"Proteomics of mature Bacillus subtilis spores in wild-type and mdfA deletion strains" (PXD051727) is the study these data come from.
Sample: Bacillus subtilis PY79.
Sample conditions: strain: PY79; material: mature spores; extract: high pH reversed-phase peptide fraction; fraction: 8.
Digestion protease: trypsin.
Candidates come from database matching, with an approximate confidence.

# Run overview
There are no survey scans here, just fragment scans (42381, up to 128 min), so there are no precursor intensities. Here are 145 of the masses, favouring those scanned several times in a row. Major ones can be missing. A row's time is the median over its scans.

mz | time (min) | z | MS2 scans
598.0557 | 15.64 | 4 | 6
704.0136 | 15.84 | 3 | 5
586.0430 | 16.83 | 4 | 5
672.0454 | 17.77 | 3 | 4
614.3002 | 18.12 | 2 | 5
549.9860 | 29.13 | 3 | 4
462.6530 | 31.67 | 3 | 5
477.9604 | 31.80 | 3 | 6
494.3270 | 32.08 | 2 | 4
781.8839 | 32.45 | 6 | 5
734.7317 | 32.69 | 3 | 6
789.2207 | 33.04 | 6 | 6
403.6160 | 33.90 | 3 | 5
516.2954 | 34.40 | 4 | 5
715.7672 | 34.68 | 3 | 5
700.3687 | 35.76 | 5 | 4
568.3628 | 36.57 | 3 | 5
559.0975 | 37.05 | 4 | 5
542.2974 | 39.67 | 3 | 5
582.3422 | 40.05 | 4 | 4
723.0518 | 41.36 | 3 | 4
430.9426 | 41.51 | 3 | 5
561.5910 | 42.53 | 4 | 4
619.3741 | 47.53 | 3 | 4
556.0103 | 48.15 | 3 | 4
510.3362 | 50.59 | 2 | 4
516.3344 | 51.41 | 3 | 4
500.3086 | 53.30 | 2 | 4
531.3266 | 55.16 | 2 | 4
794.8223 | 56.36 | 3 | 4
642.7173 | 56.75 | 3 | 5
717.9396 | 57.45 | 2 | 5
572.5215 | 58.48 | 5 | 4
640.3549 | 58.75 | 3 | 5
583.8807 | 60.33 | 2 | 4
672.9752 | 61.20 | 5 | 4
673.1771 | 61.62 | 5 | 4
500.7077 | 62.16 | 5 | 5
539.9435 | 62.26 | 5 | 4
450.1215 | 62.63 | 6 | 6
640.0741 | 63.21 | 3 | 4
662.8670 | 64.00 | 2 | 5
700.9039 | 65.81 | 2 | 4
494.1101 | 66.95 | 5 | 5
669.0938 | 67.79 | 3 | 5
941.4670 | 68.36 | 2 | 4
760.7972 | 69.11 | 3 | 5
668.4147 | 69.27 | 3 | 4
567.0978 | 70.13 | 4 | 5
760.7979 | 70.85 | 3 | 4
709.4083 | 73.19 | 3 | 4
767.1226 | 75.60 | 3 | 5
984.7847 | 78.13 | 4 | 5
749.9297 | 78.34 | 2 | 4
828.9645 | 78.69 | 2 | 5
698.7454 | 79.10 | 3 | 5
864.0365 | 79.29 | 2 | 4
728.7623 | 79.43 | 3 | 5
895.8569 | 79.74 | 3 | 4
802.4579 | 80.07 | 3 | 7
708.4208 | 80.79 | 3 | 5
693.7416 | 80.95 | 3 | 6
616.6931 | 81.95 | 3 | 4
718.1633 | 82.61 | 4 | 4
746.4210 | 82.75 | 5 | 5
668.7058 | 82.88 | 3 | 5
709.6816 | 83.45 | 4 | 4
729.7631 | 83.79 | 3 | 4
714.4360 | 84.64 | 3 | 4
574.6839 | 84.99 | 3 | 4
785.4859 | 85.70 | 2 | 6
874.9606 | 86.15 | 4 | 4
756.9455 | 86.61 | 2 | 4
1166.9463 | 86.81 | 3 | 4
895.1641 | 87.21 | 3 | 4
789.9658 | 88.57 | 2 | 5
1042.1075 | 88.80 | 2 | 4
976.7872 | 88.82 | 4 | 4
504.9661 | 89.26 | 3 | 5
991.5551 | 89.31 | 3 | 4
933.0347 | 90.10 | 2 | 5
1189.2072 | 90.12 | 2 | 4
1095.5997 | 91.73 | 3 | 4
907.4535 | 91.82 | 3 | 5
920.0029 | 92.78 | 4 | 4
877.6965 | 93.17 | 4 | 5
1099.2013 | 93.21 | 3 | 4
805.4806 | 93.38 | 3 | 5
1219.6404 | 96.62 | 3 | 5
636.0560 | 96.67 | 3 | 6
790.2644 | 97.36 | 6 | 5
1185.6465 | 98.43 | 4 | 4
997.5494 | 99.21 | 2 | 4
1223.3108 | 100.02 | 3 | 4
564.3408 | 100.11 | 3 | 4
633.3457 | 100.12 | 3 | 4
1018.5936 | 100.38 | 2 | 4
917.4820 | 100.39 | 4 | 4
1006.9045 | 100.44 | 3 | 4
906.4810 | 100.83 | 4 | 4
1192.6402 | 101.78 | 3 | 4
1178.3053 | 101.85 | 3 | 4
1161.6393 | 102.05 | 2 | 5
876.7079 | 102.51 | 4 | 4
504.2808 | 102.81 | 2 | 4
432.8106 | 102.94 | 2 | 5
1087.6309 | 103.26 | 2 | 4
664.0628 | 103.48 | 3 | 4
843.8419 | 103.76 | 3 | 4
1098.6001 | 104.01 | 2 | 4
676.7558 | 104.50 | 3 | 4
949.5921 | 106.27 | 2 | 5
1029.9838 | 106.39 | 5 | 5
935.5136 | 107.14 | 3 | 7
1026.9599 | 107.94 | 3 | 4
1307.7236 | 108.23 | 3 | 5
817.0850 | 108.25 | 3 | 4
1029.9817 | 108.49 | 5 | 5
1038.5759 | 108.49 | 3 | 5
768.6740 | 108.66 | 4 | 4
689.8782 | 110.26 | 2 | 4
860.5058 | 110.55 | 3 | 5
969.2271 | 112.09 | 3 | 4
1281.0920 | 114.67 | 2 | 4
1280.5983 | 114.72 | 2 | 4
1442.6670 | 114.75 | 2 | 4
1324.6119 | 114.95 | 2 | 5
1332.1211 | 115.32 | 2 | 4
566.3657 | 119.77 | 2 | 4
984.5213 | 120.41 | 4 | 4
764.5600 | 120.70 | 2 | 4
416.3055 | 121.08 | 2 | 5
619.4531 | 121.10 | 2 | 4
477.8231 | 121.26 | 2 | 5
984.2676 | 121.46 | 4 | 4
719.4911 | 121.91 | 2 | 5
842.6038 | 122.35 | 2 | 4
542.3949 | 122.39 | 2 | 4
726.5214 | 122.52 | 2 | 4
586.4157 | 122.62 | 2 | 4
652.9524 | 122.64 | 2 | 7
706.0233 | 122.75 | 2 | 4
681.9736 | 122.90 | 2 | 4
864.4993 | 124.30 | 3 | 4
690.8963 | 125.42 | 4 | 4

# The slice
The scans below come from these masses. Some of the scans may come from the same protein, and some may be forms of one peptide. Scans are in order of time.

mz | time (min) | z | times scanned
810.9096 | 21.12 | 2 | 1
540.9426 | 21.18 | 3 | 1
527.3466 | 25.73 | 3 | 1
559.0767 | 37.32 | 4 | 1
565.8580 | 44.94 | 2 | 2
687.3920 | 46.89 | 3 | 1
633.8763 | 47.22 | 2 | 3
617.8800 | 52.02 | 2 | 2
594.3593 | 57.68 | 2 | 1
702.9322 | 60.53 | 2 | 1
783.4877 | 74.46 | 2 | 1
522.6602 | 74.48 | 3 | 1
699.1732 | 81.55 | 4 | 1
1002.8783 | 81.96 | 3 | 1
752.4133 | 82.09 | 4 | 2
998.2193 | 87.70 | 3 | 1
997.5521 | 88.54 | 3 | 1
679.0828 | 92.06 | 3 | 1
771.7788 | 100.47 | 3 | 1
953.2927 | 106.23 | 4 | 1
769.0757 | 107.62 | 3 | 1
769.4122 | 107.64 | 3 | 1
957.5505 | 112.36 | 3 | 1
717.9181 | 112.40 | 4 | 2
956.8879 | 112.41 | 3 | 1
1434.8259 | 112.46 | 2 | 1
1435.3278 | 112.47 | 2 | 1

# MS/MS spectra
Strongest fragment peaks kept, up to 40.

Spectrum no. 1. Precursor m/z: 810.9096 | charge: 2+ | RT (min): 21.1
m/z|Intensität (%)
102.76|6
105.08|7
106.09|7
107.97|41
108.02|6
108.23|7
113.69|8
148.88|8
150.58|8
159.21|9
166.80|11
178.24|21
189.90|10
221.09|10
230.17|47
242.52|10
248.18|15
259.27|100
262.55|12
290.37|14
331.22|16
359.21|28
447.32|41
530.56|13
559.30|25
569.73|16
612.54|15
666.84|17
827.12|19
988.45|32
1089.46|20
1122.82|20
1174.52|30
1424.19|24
Possible sequences:
1) [+229.1629]-EAEENADADAK[+229.1629], probability 0.90
Fragment assignments: 230.17 is intact tag, 331.22 is a(1), 359.21 is b(1), 447.32 is y(2), 559.30 is b(3), 988.45 is b(7), 1174.52 is b(9)

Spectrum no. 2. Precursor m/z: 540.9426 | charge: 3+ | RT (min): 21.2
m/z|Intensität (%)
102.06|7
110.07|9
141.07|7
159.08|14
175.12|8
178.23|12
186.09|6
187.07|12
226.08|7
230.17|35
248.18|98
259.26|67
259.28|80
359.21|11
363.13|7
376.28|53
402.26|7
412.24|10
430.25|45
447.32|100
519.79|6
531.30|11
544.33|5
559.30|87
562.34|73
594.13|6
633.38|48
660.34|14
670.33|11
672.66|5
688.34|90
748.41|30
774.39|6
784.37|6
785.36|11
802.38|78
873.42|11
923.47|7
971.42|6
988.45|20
The same neutral mass as scan 1, in a different charge state and at about the same time. The peaks in common include that scan's b(1), b(3), b(7) and y(2).
Possible sequences:
1) [+229.1629]-EAEENADADAK[+229.1629], probability 0.99
Fragment assignments: 102.06 is E immonium, 159.08 is AD-CO internal, 186.09 is NA internal, 187.07 is AD internal, 230.17 is intact tag, 359.21 is b(1), 376.28 is y(1), 402.26 is a(2), 412.24 is b(2)-H2O, 430.25 is b(2), 447.32 is y(2), 531.30 is a(3), 544.33 is y(3)-H2O, 559.30 is b(3), 562.34 is y(3), 633.38 is y(4), 660.34 is a(4), 670.33 is b(4)-H2O, 688.34 is b(4), 748.41 is y(5), 774.39 is a(5), 784.37 is b(5)-H2O, 785.36 is b(5)-NH3, 802.38 is b(5), 873.42 is b(6), 971.42 is b(7)-NH3, 988.45 is b(7)

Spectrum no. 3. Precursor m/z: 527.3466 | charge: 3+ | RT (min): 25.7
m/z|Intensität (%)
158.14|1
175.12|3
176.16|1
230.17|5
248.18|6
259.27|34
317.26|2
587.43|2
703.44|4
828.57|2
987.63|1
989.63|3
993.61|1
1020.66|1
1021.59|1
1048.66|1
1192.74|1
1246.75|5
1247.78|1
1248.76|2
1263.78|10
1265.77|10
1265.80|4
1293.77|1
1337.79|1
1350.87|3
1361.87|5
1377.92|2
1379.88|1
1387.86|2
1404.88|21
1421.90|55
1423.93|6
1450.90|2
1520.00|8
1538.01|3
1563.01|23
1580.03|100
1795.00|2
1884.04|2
Possible sequences:
1) [+229.1629]-K[+229.1629]LQGYK[+229.1629]R, probability 0.90
Fragment assignments: 175.12 is y(1), 230.17 is intact tag, 587.43 is b(1), 828.57 is b(3), 993.61 is y(6), 1020.66 is a(5), 1048.66 is b(5), 1580.03 is precursor

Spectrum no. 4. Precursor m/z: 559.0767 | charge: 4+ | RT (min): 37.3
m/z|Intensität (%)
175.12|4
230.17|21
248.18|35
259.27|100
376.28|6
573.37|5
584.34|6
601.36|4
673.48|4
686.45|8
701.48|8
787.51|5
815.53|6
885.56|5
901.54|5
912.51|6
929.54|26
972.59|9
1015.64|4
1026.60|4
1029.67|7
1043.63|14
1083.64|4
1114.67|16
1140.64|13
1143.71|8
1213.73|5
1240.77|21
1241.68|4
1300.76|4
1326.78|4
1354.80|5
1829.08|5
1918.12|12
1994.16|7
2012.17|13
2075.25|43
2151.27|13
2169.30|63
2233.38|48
Possible sequences:
1) [+229.1629]-RQSITNPNTIM[+15.9949]SIK[+229.1629]R, probability 0.90
Fragment assignments: 175.12 is y(1), 230.17 is intact tag, 573.37 is a(3), 584.34 is b(3)-NH3, 601.36 is b(3), 815.53 is y(5)-CH4SO, 901.54 is a(6), 912.51 is b(6)-NH3, 929.54 is b(6), 1026.60 is b(7), 1140.64 is b(8), 1143.71 is y(8)-CH4SO, 1240.77 is y(9)-CH4SO, 1241.68 is b(9), 1354.80 is y(10)-CH4SO

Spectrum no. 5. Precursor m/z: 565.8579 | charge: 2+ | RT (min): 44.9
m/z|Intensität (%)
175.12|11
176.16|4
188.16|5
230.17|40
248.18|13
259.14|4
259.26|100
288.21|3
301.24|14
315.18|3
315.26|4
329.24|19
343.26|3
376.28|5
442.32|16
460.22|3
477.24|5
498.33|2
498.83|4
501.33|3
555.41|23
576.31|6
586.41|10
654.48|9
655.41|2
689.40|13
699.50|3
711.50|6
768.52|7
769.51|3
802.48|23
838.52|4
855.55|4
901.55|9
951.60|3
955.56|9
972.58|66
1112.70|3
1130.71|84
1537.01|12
Possible sequences:
1) [+229.1629]-VILVGGSTR, probability 0.99
Fragment assignments: 175.12 is y(1), 230.17 is intact tag, 259.14 is y(2)-NH3, 301.24 is a(1), 329.24 is b(1), 442.32 is b(2), 460.22 is y(5)-NH3, 477.24 is y(5), 555.41 is b(3), 576.31 is y(6), 654.48 is b(4), 689.40 is y(7), 711.50 is b(5), 768.52 is b(6), 802.48 is y(8), 855.55 is b(7), 1130.71 is precursor

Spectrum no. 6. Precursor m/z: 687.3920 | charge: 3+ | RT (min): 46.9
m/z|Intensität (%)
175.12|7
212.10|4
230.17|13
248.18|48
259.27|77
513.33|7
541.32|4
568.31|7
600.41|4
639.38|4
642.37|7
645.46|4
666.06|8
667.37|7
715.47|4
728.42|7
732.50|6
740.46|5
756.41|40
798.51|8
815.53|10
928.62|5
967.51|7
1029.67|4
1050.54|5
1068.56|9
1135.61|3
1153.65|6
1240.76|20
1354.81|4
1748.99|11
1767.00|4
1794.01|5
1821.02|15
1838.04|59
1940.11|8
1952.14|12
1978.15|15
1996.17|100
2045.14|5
Relative to scan 4, this peptide measures about 173.12 Da lighter. Recurring here: that scan's y(1). Shifted by that mass: that scan's b(6) to 756.41 (b(5) here), b(8) to 967.51 (b(7) here), b(9) to 1068.56 (b(8) here).
Possible sequences:
1) [+229.1629]-Q[-17.0265]SITNPNTIM[+15.9949]SIK[+229.1629]R, probability 0.65
2) [+229.1629]-QSITN[-17.0265]PNTIM[+15.9949]SIK[+229.1629]R, probability 0.05
3) anything else, probability 0.30
Localization is not certain.
Fragment assignments for the first candidate: 175.12 is y(1), 230.17 is intact tag, 513.33 is a(3), 541.32 is b(3), 642.37 is b(4), 645.46 is y(3), 666.06 is precursor-CH4SO(3+), 715.47 is y(4)-NH3, 728.42 is a(5), 732.50 is y(4), 756.41 is b(5), 815.53 is y(5)-CH4SO, 928.62 is y(6)-CH4SO, 967.51 is b(7), 1029.67 is y(7)-CH4SO, 1050.54 is b(8)-H2O, 1068.56 is b(8), 1240.76 is y(9)-CH4SO, 1354.81 is y(10)-CH4SO

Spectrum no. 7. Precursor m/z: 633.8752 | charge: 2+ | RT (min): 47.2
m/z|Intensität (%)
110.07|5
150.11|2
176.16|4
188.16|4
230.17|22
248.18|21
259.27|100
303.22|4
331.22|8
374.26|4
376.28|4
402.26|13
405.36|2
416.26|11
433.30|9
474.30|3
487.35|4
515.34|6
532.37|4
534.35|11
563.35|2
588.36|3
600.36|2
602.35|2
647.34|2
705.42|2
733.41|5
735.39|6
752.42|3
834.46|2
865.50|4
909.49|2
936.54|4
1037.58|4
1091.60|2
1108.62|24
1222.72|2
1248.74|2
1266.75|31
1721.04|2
Possible sequences:
1) [+229.1629]-TALW[+31.9898]TGK[+229.1629], probability 0.90
Fragment assignments: 230.17 is intact tag, 303.22 is a(1), 331.22 is b(1), 374.26 is a(2), 376.28 is y(1), 402.26 is b(2), 433.30 is y(2), 487.35 is a(3), 515.34 is b(3), 534.35 is y(3), 705.42 is a(4), 733.41 is b(4), 735.39 is y(4)-NH3, 752.42 is y(4), 834.46 is b(5), 865.50 is y(5), 936.54 is y(6), 1266.75 is precursor

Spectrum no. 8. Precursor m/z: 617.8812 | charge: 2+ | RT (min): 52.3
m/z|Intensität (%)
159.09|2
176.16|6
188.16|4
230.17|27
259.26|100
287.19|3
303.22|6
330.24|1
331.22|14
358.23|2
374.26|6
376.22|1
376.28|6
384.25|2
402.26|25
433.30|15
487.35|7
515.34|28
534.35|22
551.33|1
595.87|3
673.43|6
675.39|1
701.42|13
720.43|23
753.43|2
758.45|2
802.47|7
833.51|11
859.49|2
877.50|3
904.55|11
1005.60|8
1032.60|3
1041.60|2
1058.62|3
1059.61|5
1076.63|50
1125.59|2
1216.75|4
Compared with scan 7, this peptide measures about 31.99 Da lighter. Recurring here: scan 7's b(1), b(2), b(3), y(1), y(2) and y(3). Moved by the same mass: that scan's b(4) to 701.42, b(5) to 802.47, y(4) to 720.43, y(5) to 833.51, y(6) to 904.55.
Possible sequences:
1) [+229.1629]-TALWTGK[+229.1629], probability 0.99
Fragment assignments: 159.09 is W immonium, 230.17 is intact tag, 303.22 is a(1), 331.22 is b(1), 374.26 is a(2), 376.28 is y(1), 384.25 is b(2)-H2O, 402.26 is b(2), 433.30 is y(2), 487.35 is a(3), 515.34 is b(3), 534.35 is y(3), 673.43 is a(4), 701.42 is b(4), 720.43 is y(4), 802.47 is b(5), 833.51 is y(5), 859.49 is b(6), 904.55 is y(6)

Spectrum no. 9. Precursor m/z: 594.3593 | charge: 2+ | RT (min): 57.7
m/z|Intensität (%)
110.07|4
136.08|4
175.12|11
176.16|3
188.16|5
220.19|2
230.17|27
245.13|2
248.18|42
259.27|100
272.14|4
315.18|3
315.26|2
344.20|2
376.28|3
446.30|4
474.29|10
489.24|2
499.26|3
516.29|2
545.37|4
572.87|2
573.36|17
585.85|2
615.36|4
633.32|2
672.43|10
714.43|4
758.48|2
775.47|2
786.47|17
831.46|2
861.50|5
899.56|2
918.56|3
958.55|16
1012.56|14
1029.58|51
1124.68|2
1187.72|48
Possible sequences:
1) [+229.1629]-PFVVNINR, probability 0.99
Fragment assignments: 175.12 is y(1), 230.17 is intact tag, 272.14 is y(2)-NH3, 446.30 is a(2), 474.29 is b(2), 499.26 is y(4)-NH3, 516.29 is y(4), 545.37 is a(3), 573.36 is b(3), 585.85 is precursor-NH3(2+), 615.36 is y(5), 672.43 is b(4), 714.43 is y(6), 758.48 is a(5), 786.47 is b(5), 861.50 is y(7), 899.56 is b(6), 1187.72 is precursor

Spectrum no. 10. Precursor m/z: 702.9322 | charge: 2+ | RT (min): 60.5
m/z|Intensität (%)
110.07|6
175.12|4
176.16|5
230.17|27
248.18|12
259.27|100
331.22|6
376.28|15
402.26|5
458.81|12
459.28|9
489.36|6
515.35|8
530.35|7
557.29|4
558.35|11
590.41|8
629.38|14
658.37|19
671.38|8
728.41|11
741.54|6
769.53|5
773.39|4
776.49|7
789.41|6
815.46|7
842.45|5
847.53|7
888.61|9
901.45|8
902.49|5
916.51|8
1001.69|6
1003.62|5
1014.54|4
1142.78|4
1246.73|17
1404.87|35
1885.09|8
Possible sequences:
1) [+229.1629]-TAGVAWTIK[+229.1629], probability 0.99
Fragment assignments: 230.17 is intact tag, 331.22 is b(1), 376.28 is y(1), 402.26 is b(2), 459.28 is b(3), 489.36 is y(2), 530.35 is a(4), 558.35 is b(4), 590.41 is y(3), 629.38 is b(5), 776.49 is y(4), 815.46 is b(6), 847.53 is y(5), 916.51 is b(7), 1003.62 is y(7), 1404.87 is precursor

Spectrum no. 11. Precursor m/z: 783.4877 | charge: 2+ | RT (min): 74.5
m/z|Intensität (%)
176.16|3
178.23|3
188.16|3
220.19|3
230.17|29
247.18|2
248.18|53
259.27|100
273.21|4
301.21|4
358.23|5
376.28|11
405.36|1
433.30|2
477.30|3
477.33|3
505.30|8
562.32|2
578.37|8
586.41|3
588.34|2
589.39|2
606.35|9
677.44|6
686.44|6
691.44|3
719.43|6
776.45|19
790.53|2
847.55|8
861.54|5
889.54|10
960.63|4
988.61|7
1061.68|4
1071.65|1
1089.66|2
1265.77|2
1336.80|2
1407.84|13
Possible sequences:
1) [+229.1629]-AGFTLGIVTTK[+229.1629], probability 0.99
Fragment assignments: 230.17 is intact tag, 273.21 is a(1), 301.21 is b(1), 358.23 is b(2), 376.28 is y(1), 477.30 is a(3), 477.33 is y(2), 505.30 is b(3), 578.37 is y(3), 588.34 is b(4)-H2O, 606.35 is b(4), 677.44 is y(4), 691.44 is a(5), 719.43 is b(5), 776.45 is b(6), 790.53 is y(5), 847.55 is y(6), 861.54 is a(7), 889.54 is b(7), 960.63 is y(7), 988.61 is b(8), 1061.68 is y(8), 1071.65 is b(9)-H2O, 1089.66 is b(9), 1265.77 is y(10)

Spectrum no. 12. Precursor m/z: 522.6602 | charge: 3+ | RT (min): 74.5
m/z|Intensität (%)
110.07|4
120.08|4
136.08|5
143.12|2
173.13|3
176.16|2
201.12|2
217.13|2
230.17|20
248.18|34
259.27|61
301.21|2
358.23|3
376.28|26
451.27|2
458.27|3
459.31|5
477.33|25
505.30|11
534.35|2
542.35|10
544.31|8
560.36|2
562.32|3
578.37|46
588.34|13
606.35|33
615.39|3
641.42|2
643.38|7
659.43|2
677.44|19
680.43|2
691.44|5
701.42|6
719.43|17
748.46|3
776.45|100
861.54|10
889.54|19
The same neutral mass as scan 11, in a different charge state and at about the same time. Recurring here: that scan's b(4), b(5), b(6), b(7), y(1), y(2), y(3) and y(4).
Possible sequences:
1) [+229.1629]-AGFTLGIVTTK[+229.1629], probability 0.99
Fragment assignments: 120.08 is F immonium, 173.13 is VT-CO internal, 201.12 is VT internal, 230.17 is intact tag, 301.21 is b(1), 358.23 is b(2), 376.28 is y(1), 459.31 is y(2)-H2O, 477.33 is y(2), 505.30 is b(3), 560.36 is y(3)-H2O, 578.37 is y(3), 588.34 is b(4)-H2O, 606.35 is b(4), 659.43 is y(4)-H2O, 677.44 is y(4), 691.44 is a(5), 701.42 is b(5)-H2O, 719.43 is b(5), 748.46 is a(6), 776.45 is b(6), 861.54 is a(7), 889.54 is b(7)

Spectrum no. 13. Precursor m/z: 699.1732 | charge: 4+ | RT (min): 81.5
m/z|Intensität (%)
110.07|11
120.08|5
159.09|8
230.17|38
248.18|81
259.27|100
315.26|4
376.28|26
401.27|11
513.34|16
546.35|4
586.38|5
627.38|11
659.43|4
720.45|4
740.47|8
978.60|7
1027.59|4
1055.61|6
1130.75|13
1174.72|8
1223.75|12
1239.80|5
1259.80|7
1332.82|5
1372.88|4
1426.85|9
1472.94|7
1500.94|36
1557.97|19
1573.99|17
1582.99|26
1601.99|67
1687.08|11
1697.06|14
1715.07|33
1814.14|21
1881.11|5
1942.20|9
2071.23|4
Possible sequences:
1) [+229.1629]-AK[+229.1629]K[+229.1629]DELQTIVQELSM[+15.9949]K[+229.1629], probability 0.90
Fragment assignments: 230.17 is intact tag, 376.28 is y(1), 546.35 is y(3)-CH4SO, 659.43 is y(4)-CH4SO, 1130.75 is b(4), 1259.80 is b(5), 1372.88 is b(6), 1472.94 is a(7), 1500.94 is b(7), 1573.99 is a(8), 1601.99 is b(8), 1687.08 is a(9), 1697.06 is b(9)-H2O, 1715.07 is b(9), 1814.14 is b(10), 1942.20 is b(11), 2071.23 is b(12)

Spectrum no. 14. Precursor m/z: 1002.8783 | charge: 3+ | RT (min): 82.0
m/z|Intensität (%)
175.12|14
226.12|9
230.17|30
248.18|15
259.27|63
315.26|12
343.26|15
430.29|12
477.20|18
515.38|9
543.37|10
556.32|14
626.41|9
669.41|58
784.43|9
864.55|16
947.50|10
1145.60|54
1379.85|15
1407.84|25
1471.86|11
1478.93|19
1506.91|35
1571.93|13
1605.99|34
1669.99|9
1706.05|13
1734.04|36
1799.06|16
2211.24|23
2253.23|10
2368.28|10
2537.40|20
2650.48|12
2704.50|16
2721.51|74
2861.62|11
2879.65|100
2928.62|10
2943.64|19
Possible sequences:
1) [+229.1629]-LSLM[+15.9949]VRPQLSTVVQPTYDIGAVAM[+15.9949]R, probability 0.90
Fragment assignments: 175.12 is y(1), 230.17 is intact tag, 315.26 is a(1), 343.26 is b(1), 430.29 is b(2), 515.38 is a(3), 543.37 is b(3), 556.32 is y(6)-CH4SO, 626.41 is b(4)-CH4SO, 669.41 is y(7)-CH4SO, 784.43 is y(8)-CH4SO, 947.50 is y(9)-CH4SO, 1145.60 is y(11)-CH4SO, 1471.86 is b(11), 1605.99 is b(13)-CH4SO, 1669.99 is b(13), 2253.23 is y(21)-CH4SO

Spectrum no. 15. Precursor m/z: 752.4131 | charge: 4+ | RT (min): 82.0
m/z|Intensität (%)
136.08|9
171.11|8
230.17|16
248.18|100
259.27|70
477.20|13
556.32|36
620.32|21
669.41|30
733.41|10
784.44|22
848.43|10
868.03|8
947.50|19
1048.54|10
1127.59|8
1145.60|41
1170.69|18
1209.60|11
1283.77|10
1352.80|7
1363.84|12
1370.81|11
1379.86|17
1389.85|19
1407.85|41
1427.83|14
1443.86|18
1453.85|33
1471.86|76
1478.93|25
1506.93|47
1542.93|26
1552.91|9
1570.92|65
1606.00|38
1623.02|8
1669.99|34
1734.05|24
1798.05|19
Possible sequences:
1) [+229.1629]-LSLM[+15.9949]VRPQLSTVVQPTYDIGAVAM[+15.9949]R, probability 0.90
Fragment assignments: 136.08 is Y immonium, 230.17 is intact tag, 477.20 is PTYD internal, 556.32 is y(6)-CH4SO, 620.32 is y(6), 669.41 is y(7)-CH4SO, 733.41 is y(7), 784.44 is y(8)-CH4SO, 848.43 is y(8), 947.50 is y(9)-CH4SO, 1048.54 is y(10)-CH4SO, 1145.60 is y(11)-CH4SO, 1170.69 is b(8), 1209.60 is y(11), 1283.77 is b(9), 1352.80 is b(10)-H2O, 1370.81 is b(10), 1407.85 is b(11)-CH4SO, 1443.86 is a(11), 1453.85 is b(11)-H2O, 1471.86 is b(11), 1506.93 is b(12)-CH4SO, 1542.93 is a(12), 1552.91 is b(12)-H2O, 1570.92 is b(12), 1606.00 is b(13)-CH4SO, 1669.99 is b(13), 1734.05 is b(14)-CH4SO, 1798.05 is b(14)

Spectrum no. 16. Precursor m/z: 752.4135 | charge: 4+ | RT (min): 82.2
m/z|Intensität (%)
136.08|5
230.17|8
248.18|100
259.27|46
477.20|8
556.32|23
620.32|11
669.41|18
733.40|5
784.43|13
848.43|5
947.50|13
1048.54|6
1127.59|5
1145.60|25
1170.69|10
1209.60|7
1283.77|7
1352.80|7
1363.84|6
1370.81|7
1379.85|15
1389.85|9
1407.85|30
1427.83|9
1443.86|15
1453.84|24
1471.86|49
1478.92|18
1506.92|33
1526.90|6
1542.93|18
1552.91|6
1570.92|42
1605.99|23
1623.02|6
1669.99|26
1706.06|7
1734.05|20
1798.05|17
The same precursor as scan 15 and at about the same time. Shared peaks include scan 15's b(11), b(12), b(13), b(14), y(6), y(7), y(8) and y(11).
Possible sequences:
1) [+229.1629]-LSLM[+15.9949]VRPQLSTVVQPTYDIGAVAM[+15.9949]R, probability 0.90
Fragment assignments: 136.08 is Y immonium, 230.17 is intact tag, 477.20 is PTYD internal, 556.32 is y(6)-CH4SO, 620.32 is y(6), 669.41 is y(7)-CH4SO, 733.40 is y(7), 784.43 is y(8)-CH4SO, 848.43 is y(8), 947.50 is y(9)-CH4SO, 1048.54 is y(10)-CH4SO, 1145.60 is y(11)-CH4SO, 1170.69 is b(8), 1209.60 is y(11), 1283.77 is b(9), 1352.80 is b(10)-H2O, 1370.81 is b(10), 1407.85 is b(11)-CH4SO, 1443.86 is a(11), 1453.84 is b(11)-H2O, 1471.86 is b(11), 1506.92 is b(12)-CH4SO, 1542.93 is a(12), 1552.91 is b(12)-H2O, 1570.92 is b(12), 1605.99 is b(13)-CH4SO, 1669.99 is b(13), 1734.05 is b(14)-CH4SO, 1798.05 is b(14)

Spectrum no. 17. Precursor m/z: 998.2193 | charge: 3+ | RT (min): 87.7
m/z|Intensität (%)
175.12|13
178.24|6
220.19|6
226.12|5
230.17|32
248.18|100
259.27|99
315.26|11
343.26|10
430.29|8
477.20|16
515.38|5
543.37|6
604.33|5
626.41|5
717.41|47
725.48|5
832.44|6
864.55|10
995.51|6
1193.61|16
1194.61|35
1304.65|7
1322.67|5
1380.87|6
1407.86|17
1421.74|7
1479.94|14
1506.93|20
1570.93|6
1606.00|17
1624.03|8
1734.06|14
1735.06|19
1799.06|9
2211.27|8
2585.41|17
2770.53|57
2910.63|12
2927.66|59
Possible sequences:
1) [+229.1629]-LSLM[+15.9949]VRPQLSTVVQPTYDIGAVAMR via the M+2 peak, probability 0.85
2) anything else, probability 0.15
Fragment assignments: 175.12 is y(1), 230.17 is intact tag, 315.26 is a(1), 343.26 is b(1), 430.29 is b(2), 515.38 is a(3), 543.37 is b(3), 604.33 is y(6), 626.41 is b(4)-CH4SO, 717.41 is y(7), 725.48 is b(5)-CH4SO, 832.44 is y(8), 995.51 is y(9), 1193.61 is y(11), 1194.61 is y(11) M+1, 1304.65 is y(12)-NH3, 1407.86 is b(11)-CH4SO, 1506.93 is b(12)-CH4SO, 1570.93 is b(12), 1606.00 is b(13)-CH4SO, 1734.06 is b(14)-CH4SO, 1735.06 is b(14)-CH4SO M+1

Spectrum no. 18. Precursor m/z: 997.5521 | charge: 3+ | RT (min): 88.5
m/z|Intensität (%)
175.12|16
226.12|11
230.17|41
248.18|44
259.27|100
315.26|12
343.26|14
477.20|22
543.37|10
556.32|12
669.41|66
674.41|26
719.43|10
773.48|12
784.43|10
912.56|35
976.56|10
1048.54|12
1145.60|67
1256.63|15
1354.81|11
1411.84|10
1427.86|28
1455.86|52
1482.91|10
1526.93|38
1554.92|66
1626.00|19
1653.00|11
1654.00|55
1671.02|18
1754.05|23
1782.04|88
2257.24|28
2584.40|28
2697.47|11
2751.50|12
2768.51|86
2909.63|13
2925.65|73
Relative to scan 14, the neutral mass is about 15.98 Da lighter. Shared peaks include scan 14's b(1), b(3) and y(1). Shifted by that mass: scan 14's b(11) to 1455.86, b(13) to 1654.00.
Possible sequences:
1) [+229.1629]-LSLMVRPQLSTVVQPTYDIGAVAM[+15.9949]R, probability 0.90
Fragment assignments: 175.12 is y(1), 230.17 is intact tag, 315.26 is a(1), 343.26 is b(1), 477.20 is PTYD internal, 543.37 is b(3), 556.32 is y(6)-CH4SO, 669.41 is y(7)-CH4SO, 674.41 is b(4), 719.43 is b(11)-H2O(2+), 773.48 is b(5), 784.43 is y(8)-CH4SO, 912.56 is b(6)-NH3, 1048.54 is y(10)-CH4SO, 1145.60 is y(11)-CH4SO, 1354.81 is b(10), 1427.86 is a(11), 1455.86 is b(11), 1526.93 is a(12), 1554.92 is b(12), 1626.00 is a(13), 1654.00 is b(13), 1754.05 is a(14), 1782.04 is b(14), 2584.40 is y(24)-CH4SO

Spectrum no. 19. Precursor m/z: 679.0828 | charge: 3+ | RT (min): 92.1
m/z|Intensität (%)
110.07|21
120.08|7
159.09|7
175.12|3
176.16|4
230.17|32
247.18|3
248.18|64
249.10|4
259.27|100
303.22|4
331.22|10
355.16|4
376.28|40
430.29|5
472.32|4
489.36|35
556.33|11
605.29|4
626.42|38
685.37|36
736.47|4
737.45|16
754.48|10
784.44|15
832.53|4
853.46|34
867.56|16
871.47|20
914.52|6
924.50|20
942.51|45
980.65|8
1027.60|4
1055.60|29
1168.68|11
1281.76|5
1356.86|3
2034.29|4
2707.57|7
Possible sequences:
1) [+229.1629]-TPQEVSAIILQHLK[+229.1629], probability 0.99
Fragment assignments: 110.07 is H immonium, 230.17 is intact tag, 303.22 is a(1), 331.22 is b(1), 355.16 is PQE internal, 376.28 is y(1), 489.36 is y(2), 556.33 is b(3), 626.42 is y(3), 685.37 is b(4), 736.47 is y(4)-H2O, 737.45 is y(4)-NH3, 754.48 is y(4), 784.44 is b(5), 853.46 is b(6)-H2O, 867.56 is y(5), 871.47 is b(6), 914.52 is a(7), 924.50 is b(7)-H2O, 942.51 is b(7), 980.65 is y(6), 1027.60 is a(8), 1055.60 is b(8), 1168.68 is b(9), 1281.76 is b(10)

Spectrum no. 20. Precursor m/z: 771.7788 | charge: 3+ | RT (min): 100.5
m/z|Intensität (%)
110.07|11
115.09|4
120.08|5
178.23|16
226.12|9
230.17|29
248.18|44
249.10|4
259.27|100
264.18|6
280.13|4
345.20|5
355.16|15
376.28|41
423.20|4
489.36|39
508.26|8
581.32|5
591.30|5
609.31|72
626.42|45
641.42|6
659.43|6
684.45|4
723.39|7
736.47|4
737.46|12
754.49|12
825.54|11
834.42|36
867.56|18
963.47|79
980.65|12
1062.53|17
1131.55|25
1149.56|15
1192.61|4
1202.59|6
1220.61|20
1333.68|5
Relative to scan 19, this peptide measures about 278.09 Da heavier. The peaks in common include that scan's y(1), y(2), y(3), y(5) and y(6). Shifted by that mass: that scan's b(1) to 609.31 (b(3) here), b(3) to 834.42 (b(5) here), b(4) to 963.47 (b(6) here), b(5) to 1062.53 (b(7) here), b(6) to 1149.56 (b(8) here).
Possible sequences:
1) [+229.1629]-DYTPQEVSAIILQHLK[+229.1629], probability 0.99
Fragment assignments: 110.07 is H immonium, 226.12 is PQ internal, 230.17 is intact tag, 345.20 is b(1), 355.16 is PQE internal, 376.28 is y(1), 489.36 is y(2), 508.26 is b(2), 581.32 is a(3), 591.30 is b(3)-H2O, 609.31 is b(3), 626.42 is y(3), 736.47 is y(4)-H2O, 737.46 is y(4)-NH3, 834.42 is b(5), 867.56 is y(5), 963.47 is b(6), 980.65 is y(6), 1062.53 is b(7), 1131.55 is b(8)-H2O, 1149.56 is b(8), 1192.61 is a(9), 1202.59 is b(9)-H2O, 1220.61 is b(9), 1333.68 is b(10)

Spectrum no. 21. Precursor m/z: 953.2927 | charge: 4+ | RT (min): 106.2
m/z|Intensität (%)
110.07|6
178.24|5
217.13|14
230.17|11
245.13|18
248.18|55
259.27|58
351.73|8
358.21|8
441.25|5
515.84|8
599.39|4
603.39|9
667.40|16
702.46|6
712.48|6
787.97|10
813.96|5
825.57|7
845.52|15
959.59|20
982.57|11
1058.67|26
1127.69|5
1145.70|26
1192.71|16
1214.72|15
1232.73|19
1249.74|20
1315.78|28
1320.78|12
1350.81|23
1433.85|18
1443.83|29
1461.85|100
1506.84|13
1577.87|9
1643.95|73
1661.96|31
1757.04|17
Possible sequences:
1) [+229.1629]-K[+229.1629]DLSGVSSTQISLPFITAGEAGPLHLELTLTR, probability 0.99
Fragment assignments: 110.07 is H immonium, 217.13 is PF-CO internal, 230.17 is intact tag, 245.13 is PF internal, 351.73 is b(2)(2+), 358.21 is LPF internal, 603.39 is y(5), 667.40 is b(9)(2+), 702.46 is b(2), 787.97 is b(11)(2+), 845.52 is y(7), 959.59 is b(5), 982.57 is y(8), 1058.67 is b(6), 1127.69 is b(7)-H2O, 1145.70 is b(7), 1192.71 is y(10), 1214.72 is b(8)-H2O, 1232.73 is b(8), 1249.74 is y(11), 1320.78 is y(12), 1433.85 is a(10), 1443.83 is b(10)-H2O, 1461.85 is b(10), 1506.84 is y(14), 1577.87 is y(15), 1643.95 is b(12)-H2O, 1661.96 is b(12), 1757.04 is b(13)-H2O

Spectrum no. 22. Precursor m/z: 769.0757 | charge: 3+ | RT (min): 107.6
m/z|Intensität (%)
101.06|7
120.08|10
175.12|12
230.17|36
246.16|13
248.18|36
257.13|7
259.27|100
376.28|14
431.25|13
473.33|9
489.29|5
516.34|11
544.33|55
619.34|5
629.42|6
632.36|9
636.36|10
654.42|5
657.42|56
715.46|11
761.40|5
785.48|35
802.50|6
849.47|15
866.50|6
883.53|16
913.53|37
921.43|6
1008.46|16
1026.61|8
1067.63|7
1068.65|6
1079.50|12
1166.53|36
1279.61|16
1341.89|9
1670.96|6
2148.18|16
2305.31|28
Possible sequences:
1) [+229.1629]-SNLLQQLISASC[+57.0215]EC[+57.0215]IIAR, probability 0.99
Fragment assignments: 175.12 is y(1), 230.17 is intact tag, 246.16 is y(2), 257.13 is QQ internal, 431.25 is b(2), 516.34 is a(3), 544.33 is b(3), 629.42 is a(4), 632.36 is y(5), 657.42 is b(4), 761.40 is y(6), 785.48 is b(5), 913.53 is b(6), 921.43 is y(7), 1008.46 is y(8), 1026.61 is b(7), 1079.50 is y(9), 1166.53 is y(10), 1279.61 is y(11)

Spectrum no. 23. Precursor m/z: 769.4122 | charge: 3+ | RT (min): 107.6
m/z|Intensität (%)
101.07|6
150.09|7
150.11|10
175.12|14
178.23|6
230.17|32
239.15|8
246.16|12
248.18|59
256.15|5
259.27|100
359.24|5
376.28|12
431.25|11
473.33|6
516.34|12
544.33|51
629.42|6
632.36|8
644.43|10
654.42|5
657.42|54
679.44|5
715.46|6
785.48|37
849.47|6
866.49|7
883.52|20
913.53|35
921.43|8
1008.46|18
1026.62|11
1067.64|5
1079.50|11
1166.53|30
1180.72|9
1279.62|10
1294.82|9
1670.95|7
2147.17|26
Possible sequences:
1) [+229.1629]-SNLLQQLISASC[+57.0215]EC[+57.0215]IIAR via the M+1 peak, probability 0.99
Fragment assignments: 101.07 is Q immonium, 175.12 is y(1), 230.17 is intact tag, 246.16 is y(2), 359.24 is y(3), 431.25 is b(2), 516.34 is a(3), 544.33 is b(3), 629.42 is a(4), 632.36 is y(5), 657.42 is b(4), 785.48 is b(5), 913.53 is b(6), 921.43 is y(7), 1008.46 is y(8), 1026.62 is b(7), 1079.50 is y(9), 1166.53 is y(10), 1279.62 is y(11)

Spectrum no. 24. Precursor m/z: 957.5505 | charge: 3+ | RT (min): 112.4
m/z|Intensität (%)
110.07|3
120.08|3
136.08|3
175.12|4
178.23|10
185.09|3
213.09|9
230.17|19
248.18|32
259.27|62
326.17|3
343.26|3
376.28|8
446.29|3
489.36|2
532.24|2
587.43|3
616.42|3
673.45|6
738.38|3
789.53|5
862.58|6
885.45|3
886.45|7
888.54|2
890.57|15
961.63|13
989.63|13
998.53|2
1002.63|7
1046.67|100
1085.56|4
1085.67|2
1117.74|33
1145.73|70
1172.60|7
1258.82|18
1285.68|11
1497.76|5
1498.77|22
Possible sequences:
1) [+229.1629]-K[+229.1629]TTTVGVIIPDISSIFYSELAR via the M+2 peak, probability 0.99
Fragment assignments: 120.08 is F immonium, 136.08 is Y immonium, 175.12 is y(1), 185.09 is PD-CO internal, 213.09 is PD internal, 230.17 is intact tag, 326.17 is IPD internal, 587.43 is b(1), 738.38 is y(6), 789.53 is b(3), 862.58 is a(4), 885.45 is y(7), 886.45 is y(7) M+1, 890.57 is b(4), 989.63 is b(5), 998.53 is y(8), 1046.67 is b(6), 1085.56 is y(9), 1117.74 is a(7), 1145.73 is b(7), 1172.60 is y(10), 1258.82 is b(8), 1285.68 is y(11), 1497.76 is y(13), 1498.77 is y(13) M+1

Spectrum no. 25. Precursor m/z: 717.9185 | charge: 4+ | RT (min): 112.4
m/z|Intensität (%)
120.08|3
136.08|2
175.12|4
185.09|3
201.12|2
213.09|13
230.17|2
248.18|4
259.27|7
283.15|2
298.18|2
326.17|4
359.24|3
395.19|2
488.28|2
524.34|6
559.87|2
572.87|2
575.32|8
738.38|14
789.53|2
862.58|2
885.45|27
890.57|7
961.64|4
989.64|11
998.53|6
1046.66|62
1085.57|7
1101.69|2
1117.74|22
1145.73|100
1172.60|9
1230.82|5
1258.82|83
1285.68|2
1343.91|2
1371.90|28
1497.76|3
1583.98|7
Possible sequences:
1) [+229.1629]-K[+229.1629]TTTVGVIIPDISSIFYSELAR, probability 0.99
Fragment assignments: 120.08 is F immonium, 136.08 is Y immonium, 175.12 is y(1), 185.09 is PD-CO internal, 201.12 is TV internal, 213.09 is PD internal, 230.17 is intact tag, 326.17 is IPD internal, 359.24 is y(3), 488.28 is y(4), 575.32 is y(5), 738.38 is y(6), 789.53 is b(3), 862.58 is a(4), 885.45 is y(7), 890.57 is b(4), 989.64 is b(5), 998.53 is y(8), 1046.66 is b(6), 1085.57 is y(9), 1117.74 is a(7), 1145.73 is b(7), 1172.60 is y(10), 1230.82 is a(8), 1258.82 is b(8), 1285.68 is y(11), 1343.91 is a(9), 1371.90 is b(9), 1497.76 is y(13), 1583.98 is b(11)

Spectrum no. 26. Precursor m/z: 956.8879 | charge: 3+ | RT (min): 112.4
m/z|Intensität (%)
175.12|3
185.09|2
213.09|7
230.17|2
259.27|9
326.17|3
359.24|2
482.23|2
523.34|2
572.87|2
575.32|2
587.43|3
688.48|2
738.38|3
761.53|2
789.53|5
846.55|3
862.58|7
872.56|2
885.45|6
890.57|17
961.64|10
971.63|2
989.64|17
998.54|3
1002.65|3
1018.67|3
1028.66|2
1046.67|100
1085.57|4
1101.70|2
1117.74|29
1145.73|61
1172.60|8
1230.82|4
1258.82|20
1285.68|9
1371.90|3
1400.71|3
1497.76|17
The same neutral mass as scan 25, in a different charge state and at about the same time. The peaks in common include that scan's y(5), y(6), y(7), y(8), y(9), y(10), y(11) and y(13).
Possible sequences:
1) [+229.1629]-K[+229.1629]TTTVGVIIPDISSIFYSELAR, probability 0.99
Fragment assignments: 175.12 is y(1), 185.09 is PD-CO internal, 213.09 is PD internal, 230.17 is intact tag, 326.17 is IPD internal, 359.24 is y(3), 575.32 is y(5), 587.43 is b(1), 688.48 is b(2), 738.38 is y(6), 761.53 is a(3), 789.53 is b(3), 862.58 is a(4), 872.56 is b(4)-H2O, 885.45 is y(7), 890.57 is b(4), 961.64 is a(5), 971.63 is b(5)-H2O, 989.64 is b(5), 998.54 is y(8), 1018.67 is a(6), 1028.66 is b(6)-H2O, 1046.67 is b(6), 1085.57 is y(9), 1117.74 is a(7), 1145.73 is b(7), 1172.60 is y(10), 1230.82 is a(8), 1258.82 is b(8), 1285.68 is y(11), 1371.90 is b(9), 1400.71 is y(12), 1497.76 is y(13)

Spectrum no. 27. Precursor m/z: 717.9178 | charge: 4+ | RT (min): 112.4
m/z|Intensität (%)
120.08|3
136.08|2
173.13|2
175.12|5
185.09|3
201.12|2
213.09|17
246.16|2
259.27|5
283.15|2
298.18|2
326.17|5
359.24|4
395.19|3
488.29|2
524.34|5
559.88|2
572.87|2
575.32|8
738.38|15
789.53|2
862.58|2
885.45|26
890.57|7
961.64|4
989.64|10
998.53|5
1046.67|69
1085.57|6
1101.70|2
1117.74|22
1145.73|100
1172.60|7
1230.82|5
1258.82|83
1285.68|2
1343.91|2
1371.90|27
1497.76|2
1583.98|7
The same neutral mass as scan 26, in a different charge state and at about the same time. Recurring here: that scan's y(5), y(6), y(7), y(8), y(9), y(10), y(11) and y(13).
Possible sequences:
1) [+229.1629]-K[+229.1629]TTTVGVIIPDISSIFYSELAR, probability 0.99
Fragment assignments: 120.08 is F immonium, 136.08 is Y immonium, 173.13 is TV-CO internal, 175.12 is y(1), 185.09 is PD-CO internal, 201.12 is TV internal, 213.09 is PD internal, 246.16 is y(2), 326.17 is IPD internal, 359.24 is y(3), 488.29 is y(4), 575.32 is y(5), 738.38 is y(6), 789.53 is b(3), 862.58 is a(4), 885.45 is y(7), 890.57 is b(4), 989.64 is b(5), 998.53 is y(8), 1046.67 is b(6), 1085.57 is y(9), 1117.74 is a(7), 1145.73 is b(7), 1172.60 is y(10), 1230.82 is a(8), 1258.82 is b(8), 1285.68 is y(11), 1343.91 is a(9), 1371.90 is b(9), 1497.76 is y(13), 1583.98 is b(11)

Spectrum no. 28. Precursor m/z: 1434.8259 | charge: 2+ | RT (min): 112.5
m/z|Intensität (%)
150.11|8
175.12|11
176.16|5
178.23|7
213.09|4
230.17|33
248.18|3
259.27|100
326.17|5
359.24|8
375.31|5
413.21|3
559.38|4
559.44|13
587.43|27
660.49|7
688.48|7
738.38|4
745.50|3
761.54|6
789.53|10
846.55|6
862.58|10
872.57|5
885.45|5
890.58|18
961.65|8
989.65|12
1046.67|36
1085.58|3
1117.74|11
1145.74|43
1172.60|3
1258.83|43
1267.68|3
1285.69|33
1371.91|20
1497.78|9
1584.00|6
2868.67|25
Same neutral mass as scan 26, at another charge and at about the same time. The peaks in common include scan 26's y(1), y(3), y(6), y(7), y(9), y(10), y(11) and y(13).
Possible sequences:
1) [+229.1629]-K[+229.1629]TTTVGVIIPDISSIFYSELAR, probability 0.99
Fragment assignments: 175.12 is y(1), 213.09 is PD internal, 230.17 is intact tag, 326.17 is IPD internal, 359.24 is y(3), 413.21 is PDIS internal, 559.44 is a(1), 587.43 is b(1), 660.49 is a(2), 688.48 is b(2), 738.38 is y(6), 761.54 is a(3), 789.53 is b(3), 862.58 is a(4), 872.57 is b(4)-H2O, 885.45 is y(7), 890.58 is b(4), 961.65 is a(5), 989.65 is b(5), 1046.67 is b(6), 1085.58 is y(9), 1117.74 is a(7), 1145.74 is b(7), 1172.60 is y(10), 1258.83 is b(8), 1267.68 is y(11)-H2O, 1285.69 is y(11), 1371.91 is b(9), 1497.78 is y(13), 1584.00 is b(11), 2868.67 is precursor

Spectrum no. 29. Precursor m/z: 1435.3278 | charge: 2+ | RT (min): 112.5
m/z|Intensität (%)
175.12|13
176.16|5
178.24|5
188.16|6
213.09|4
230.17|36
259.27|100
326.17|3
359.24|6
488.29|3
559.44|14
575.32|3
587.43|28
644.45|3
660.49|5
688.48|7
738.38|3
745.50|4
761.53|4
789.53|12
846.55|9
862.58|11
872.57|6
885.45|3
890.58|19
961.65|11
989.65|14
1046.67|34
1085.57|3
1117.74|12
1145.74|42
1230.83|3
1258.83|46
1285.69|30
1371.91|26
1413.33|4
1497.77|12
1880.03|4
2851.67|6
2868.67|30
Possible sequences:
1) [+229.1629]-K[+229.1629]TTTVGVIIPDISSIFYSELAR via the M+1 peak, probability 0.99
Fragment assignments: 175.12 is y(1), 213.09 is PD internal, 230.17 is intact tag, 326.17 is IPD internal, 359.24 is y(3), 488.29 is y(4), 559.44 is a(1), 575.32 is y(5), 587.43 is b(1), 660.49 is a(2), 688.48 is b(2), 738.38 is y(6), 761.53 is a(3), 789.53 is b(3), 862.58 is a(4), 872.57 is b(4)-H2O, 885.45 is y(7), 890.58 is b(4), 961.65 is a(5), 989.65 is b(5), 1046.67 is b(6), 1085.57 is y(9), 1117.74 is a(7), 1145.74 is b(7), 1230.83 is a(8), 1258.83 is b(8), 1285.69 is y(11), 1371.91 is b(9), 1497.77 is y(13), 1880.03 is y(17), 2868.67 is precursor

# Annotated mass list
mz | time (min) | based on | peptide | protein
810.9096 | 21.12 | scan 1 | [+229.1629]-EAEENADADAK[+229.1629] | dnaK
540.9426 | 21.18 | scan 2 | [+229.1629]-EAEENADADAK[+229.1629] | dnaK
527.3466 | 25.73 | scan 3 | [+229.1629]-K[+229.1629]LQGYK[+229.1629]R | ccpA
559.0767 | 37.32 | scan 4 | [+229.1629]-RQSITNPNTIM[+15.9949]SIK[+229.1629]R | dnaK
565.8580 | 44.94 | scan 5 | [+229.1629]-VILVGGSTR | dnaK
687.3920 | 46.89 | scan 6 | [+229.1629]-Q[-17.0265]SITNPNTIM[+15.9949]SIK[+229.1629]R (uncertain) | dnaK, if the peptide is right
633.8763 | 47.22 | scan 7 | [+229.1629]-TALW[+31.9898]TGK[+229.1629] | yrkC
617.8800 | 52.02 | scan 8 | [+229.1629]-TALWTGK[+229.1629] | yrkC
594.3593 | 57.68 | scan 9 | [+229.1629]-PFVVNINR | yrkC
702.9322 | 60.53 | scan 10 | [+229.1629]-TAGVAWTIK[+229.1629] | ppaX
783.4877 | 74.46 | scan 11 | [+229.1629]-AGFTLGIVTTK[+229.1629] | ppaX
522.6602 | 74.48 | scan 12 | [+229.1629]-AGFTLGIVTTK[+229.1629] | ppaX
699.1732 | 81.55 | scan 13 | [+229.1629]-AK[+229.1629]K[+229.1629]DELQTIVQELSM[+15.9949]K[+229.1629] | dnaK
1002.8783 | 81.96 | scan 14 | [+229.1629]-LSLM[+15.9949]VRPQLSTVVQPTYDIGAVAM[+15.9949]R | ccpA
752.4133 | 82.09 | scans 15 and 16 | [+229.1629]-LSLM[+15.9949]VRPQLSTVVQPTYDIGAVAM[+15.9949]R | ccpA
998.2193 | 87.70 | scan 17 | [+229.1629]-LSLM[+15.9949]VRPQLSTVVQPTYDIGAVAMR via the M+2 peak | ccpA
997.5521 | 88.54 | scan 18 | [+229.1629]-LSLMVRPQLSTVVQPTYDIGAVAM[+15.9949]R | ccpA
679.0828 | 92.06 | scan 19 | [+229.1629]-TPQEVSAIILQHLK[+229.1629] | dnaK
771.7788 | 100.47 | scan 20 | [+229.1629]-DYTPQEVSAIILQHLK[+229.1629] | dnaK
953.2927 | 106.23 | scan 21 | [+229.1629]-K[+229.1629]DLSGVSSTQISLPFITAGEAGPLHLELTLTR | dnaK
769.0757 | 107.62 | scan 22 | [+229.1629]-SNLLQQLISASC[+57.0215]EC[+57.0215]IIAR | yitH
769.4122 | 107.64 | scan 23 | [+229.1629]-SNLLQQLISASC[+57.0215]EC[+57.0215]IIAR via the M+1 peak | yitH
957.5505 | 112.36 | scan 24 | [+229.1629]-K[+229.1629]TTTVGVIIPDISSIFYSELAR via the M+2 peak | ccpA
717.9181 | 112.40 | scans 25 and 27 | [+229.1629]-K[+229.1629]TTTVGVIIPDISSIFYSELAR | ccpA
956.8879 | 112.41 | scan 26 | [+229.1629]-K[+229.1629]TTTVGVIIPDISSIFYSELAR | ccpA
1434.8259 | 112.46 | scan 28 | [+229.1629]-K[+229.1629]TTTVGVIIPDISSIFYSELAR | ccpA
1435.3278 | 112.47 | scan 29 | [+229.1629]-K[+229.1629]TTTVGVIIPDISSIFYSELAR via the M+1 peak | ccpA

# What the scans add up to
- Scans 1, 2, 4, 5, 13, 19, 20 and 21: 7 peptides of Chaperone protein DnaK (dnaK, P17820). These scans cover residues 55-69, 83-98, 241-272, 307-315, 488-498 and 556-571 of its 611 residues. Scan 6 may belong here too.
- Scans 3, 14, 15, 16, 17, 18, 24, 25, 26, 27, 28 and 29: 3 peptides of Catabolite control protein A (ccpA, P25144). These scans cover residues 60-81, 197-203 and 280-304 of its 334 residues.
- Scans 7, 8 and 9: 2 peptides of Uncharacterized protein YrkC (yrkC, P54430). These scans cover residues 60-67 and 77-83 of its 186 residues.
- Scans 10, 11 and 12: 2 peptides of Pyrophosphatase PpaX (ppaX, Q9JMQ2). These scans cover residues 100-110 and 181-189 of its 216 residues.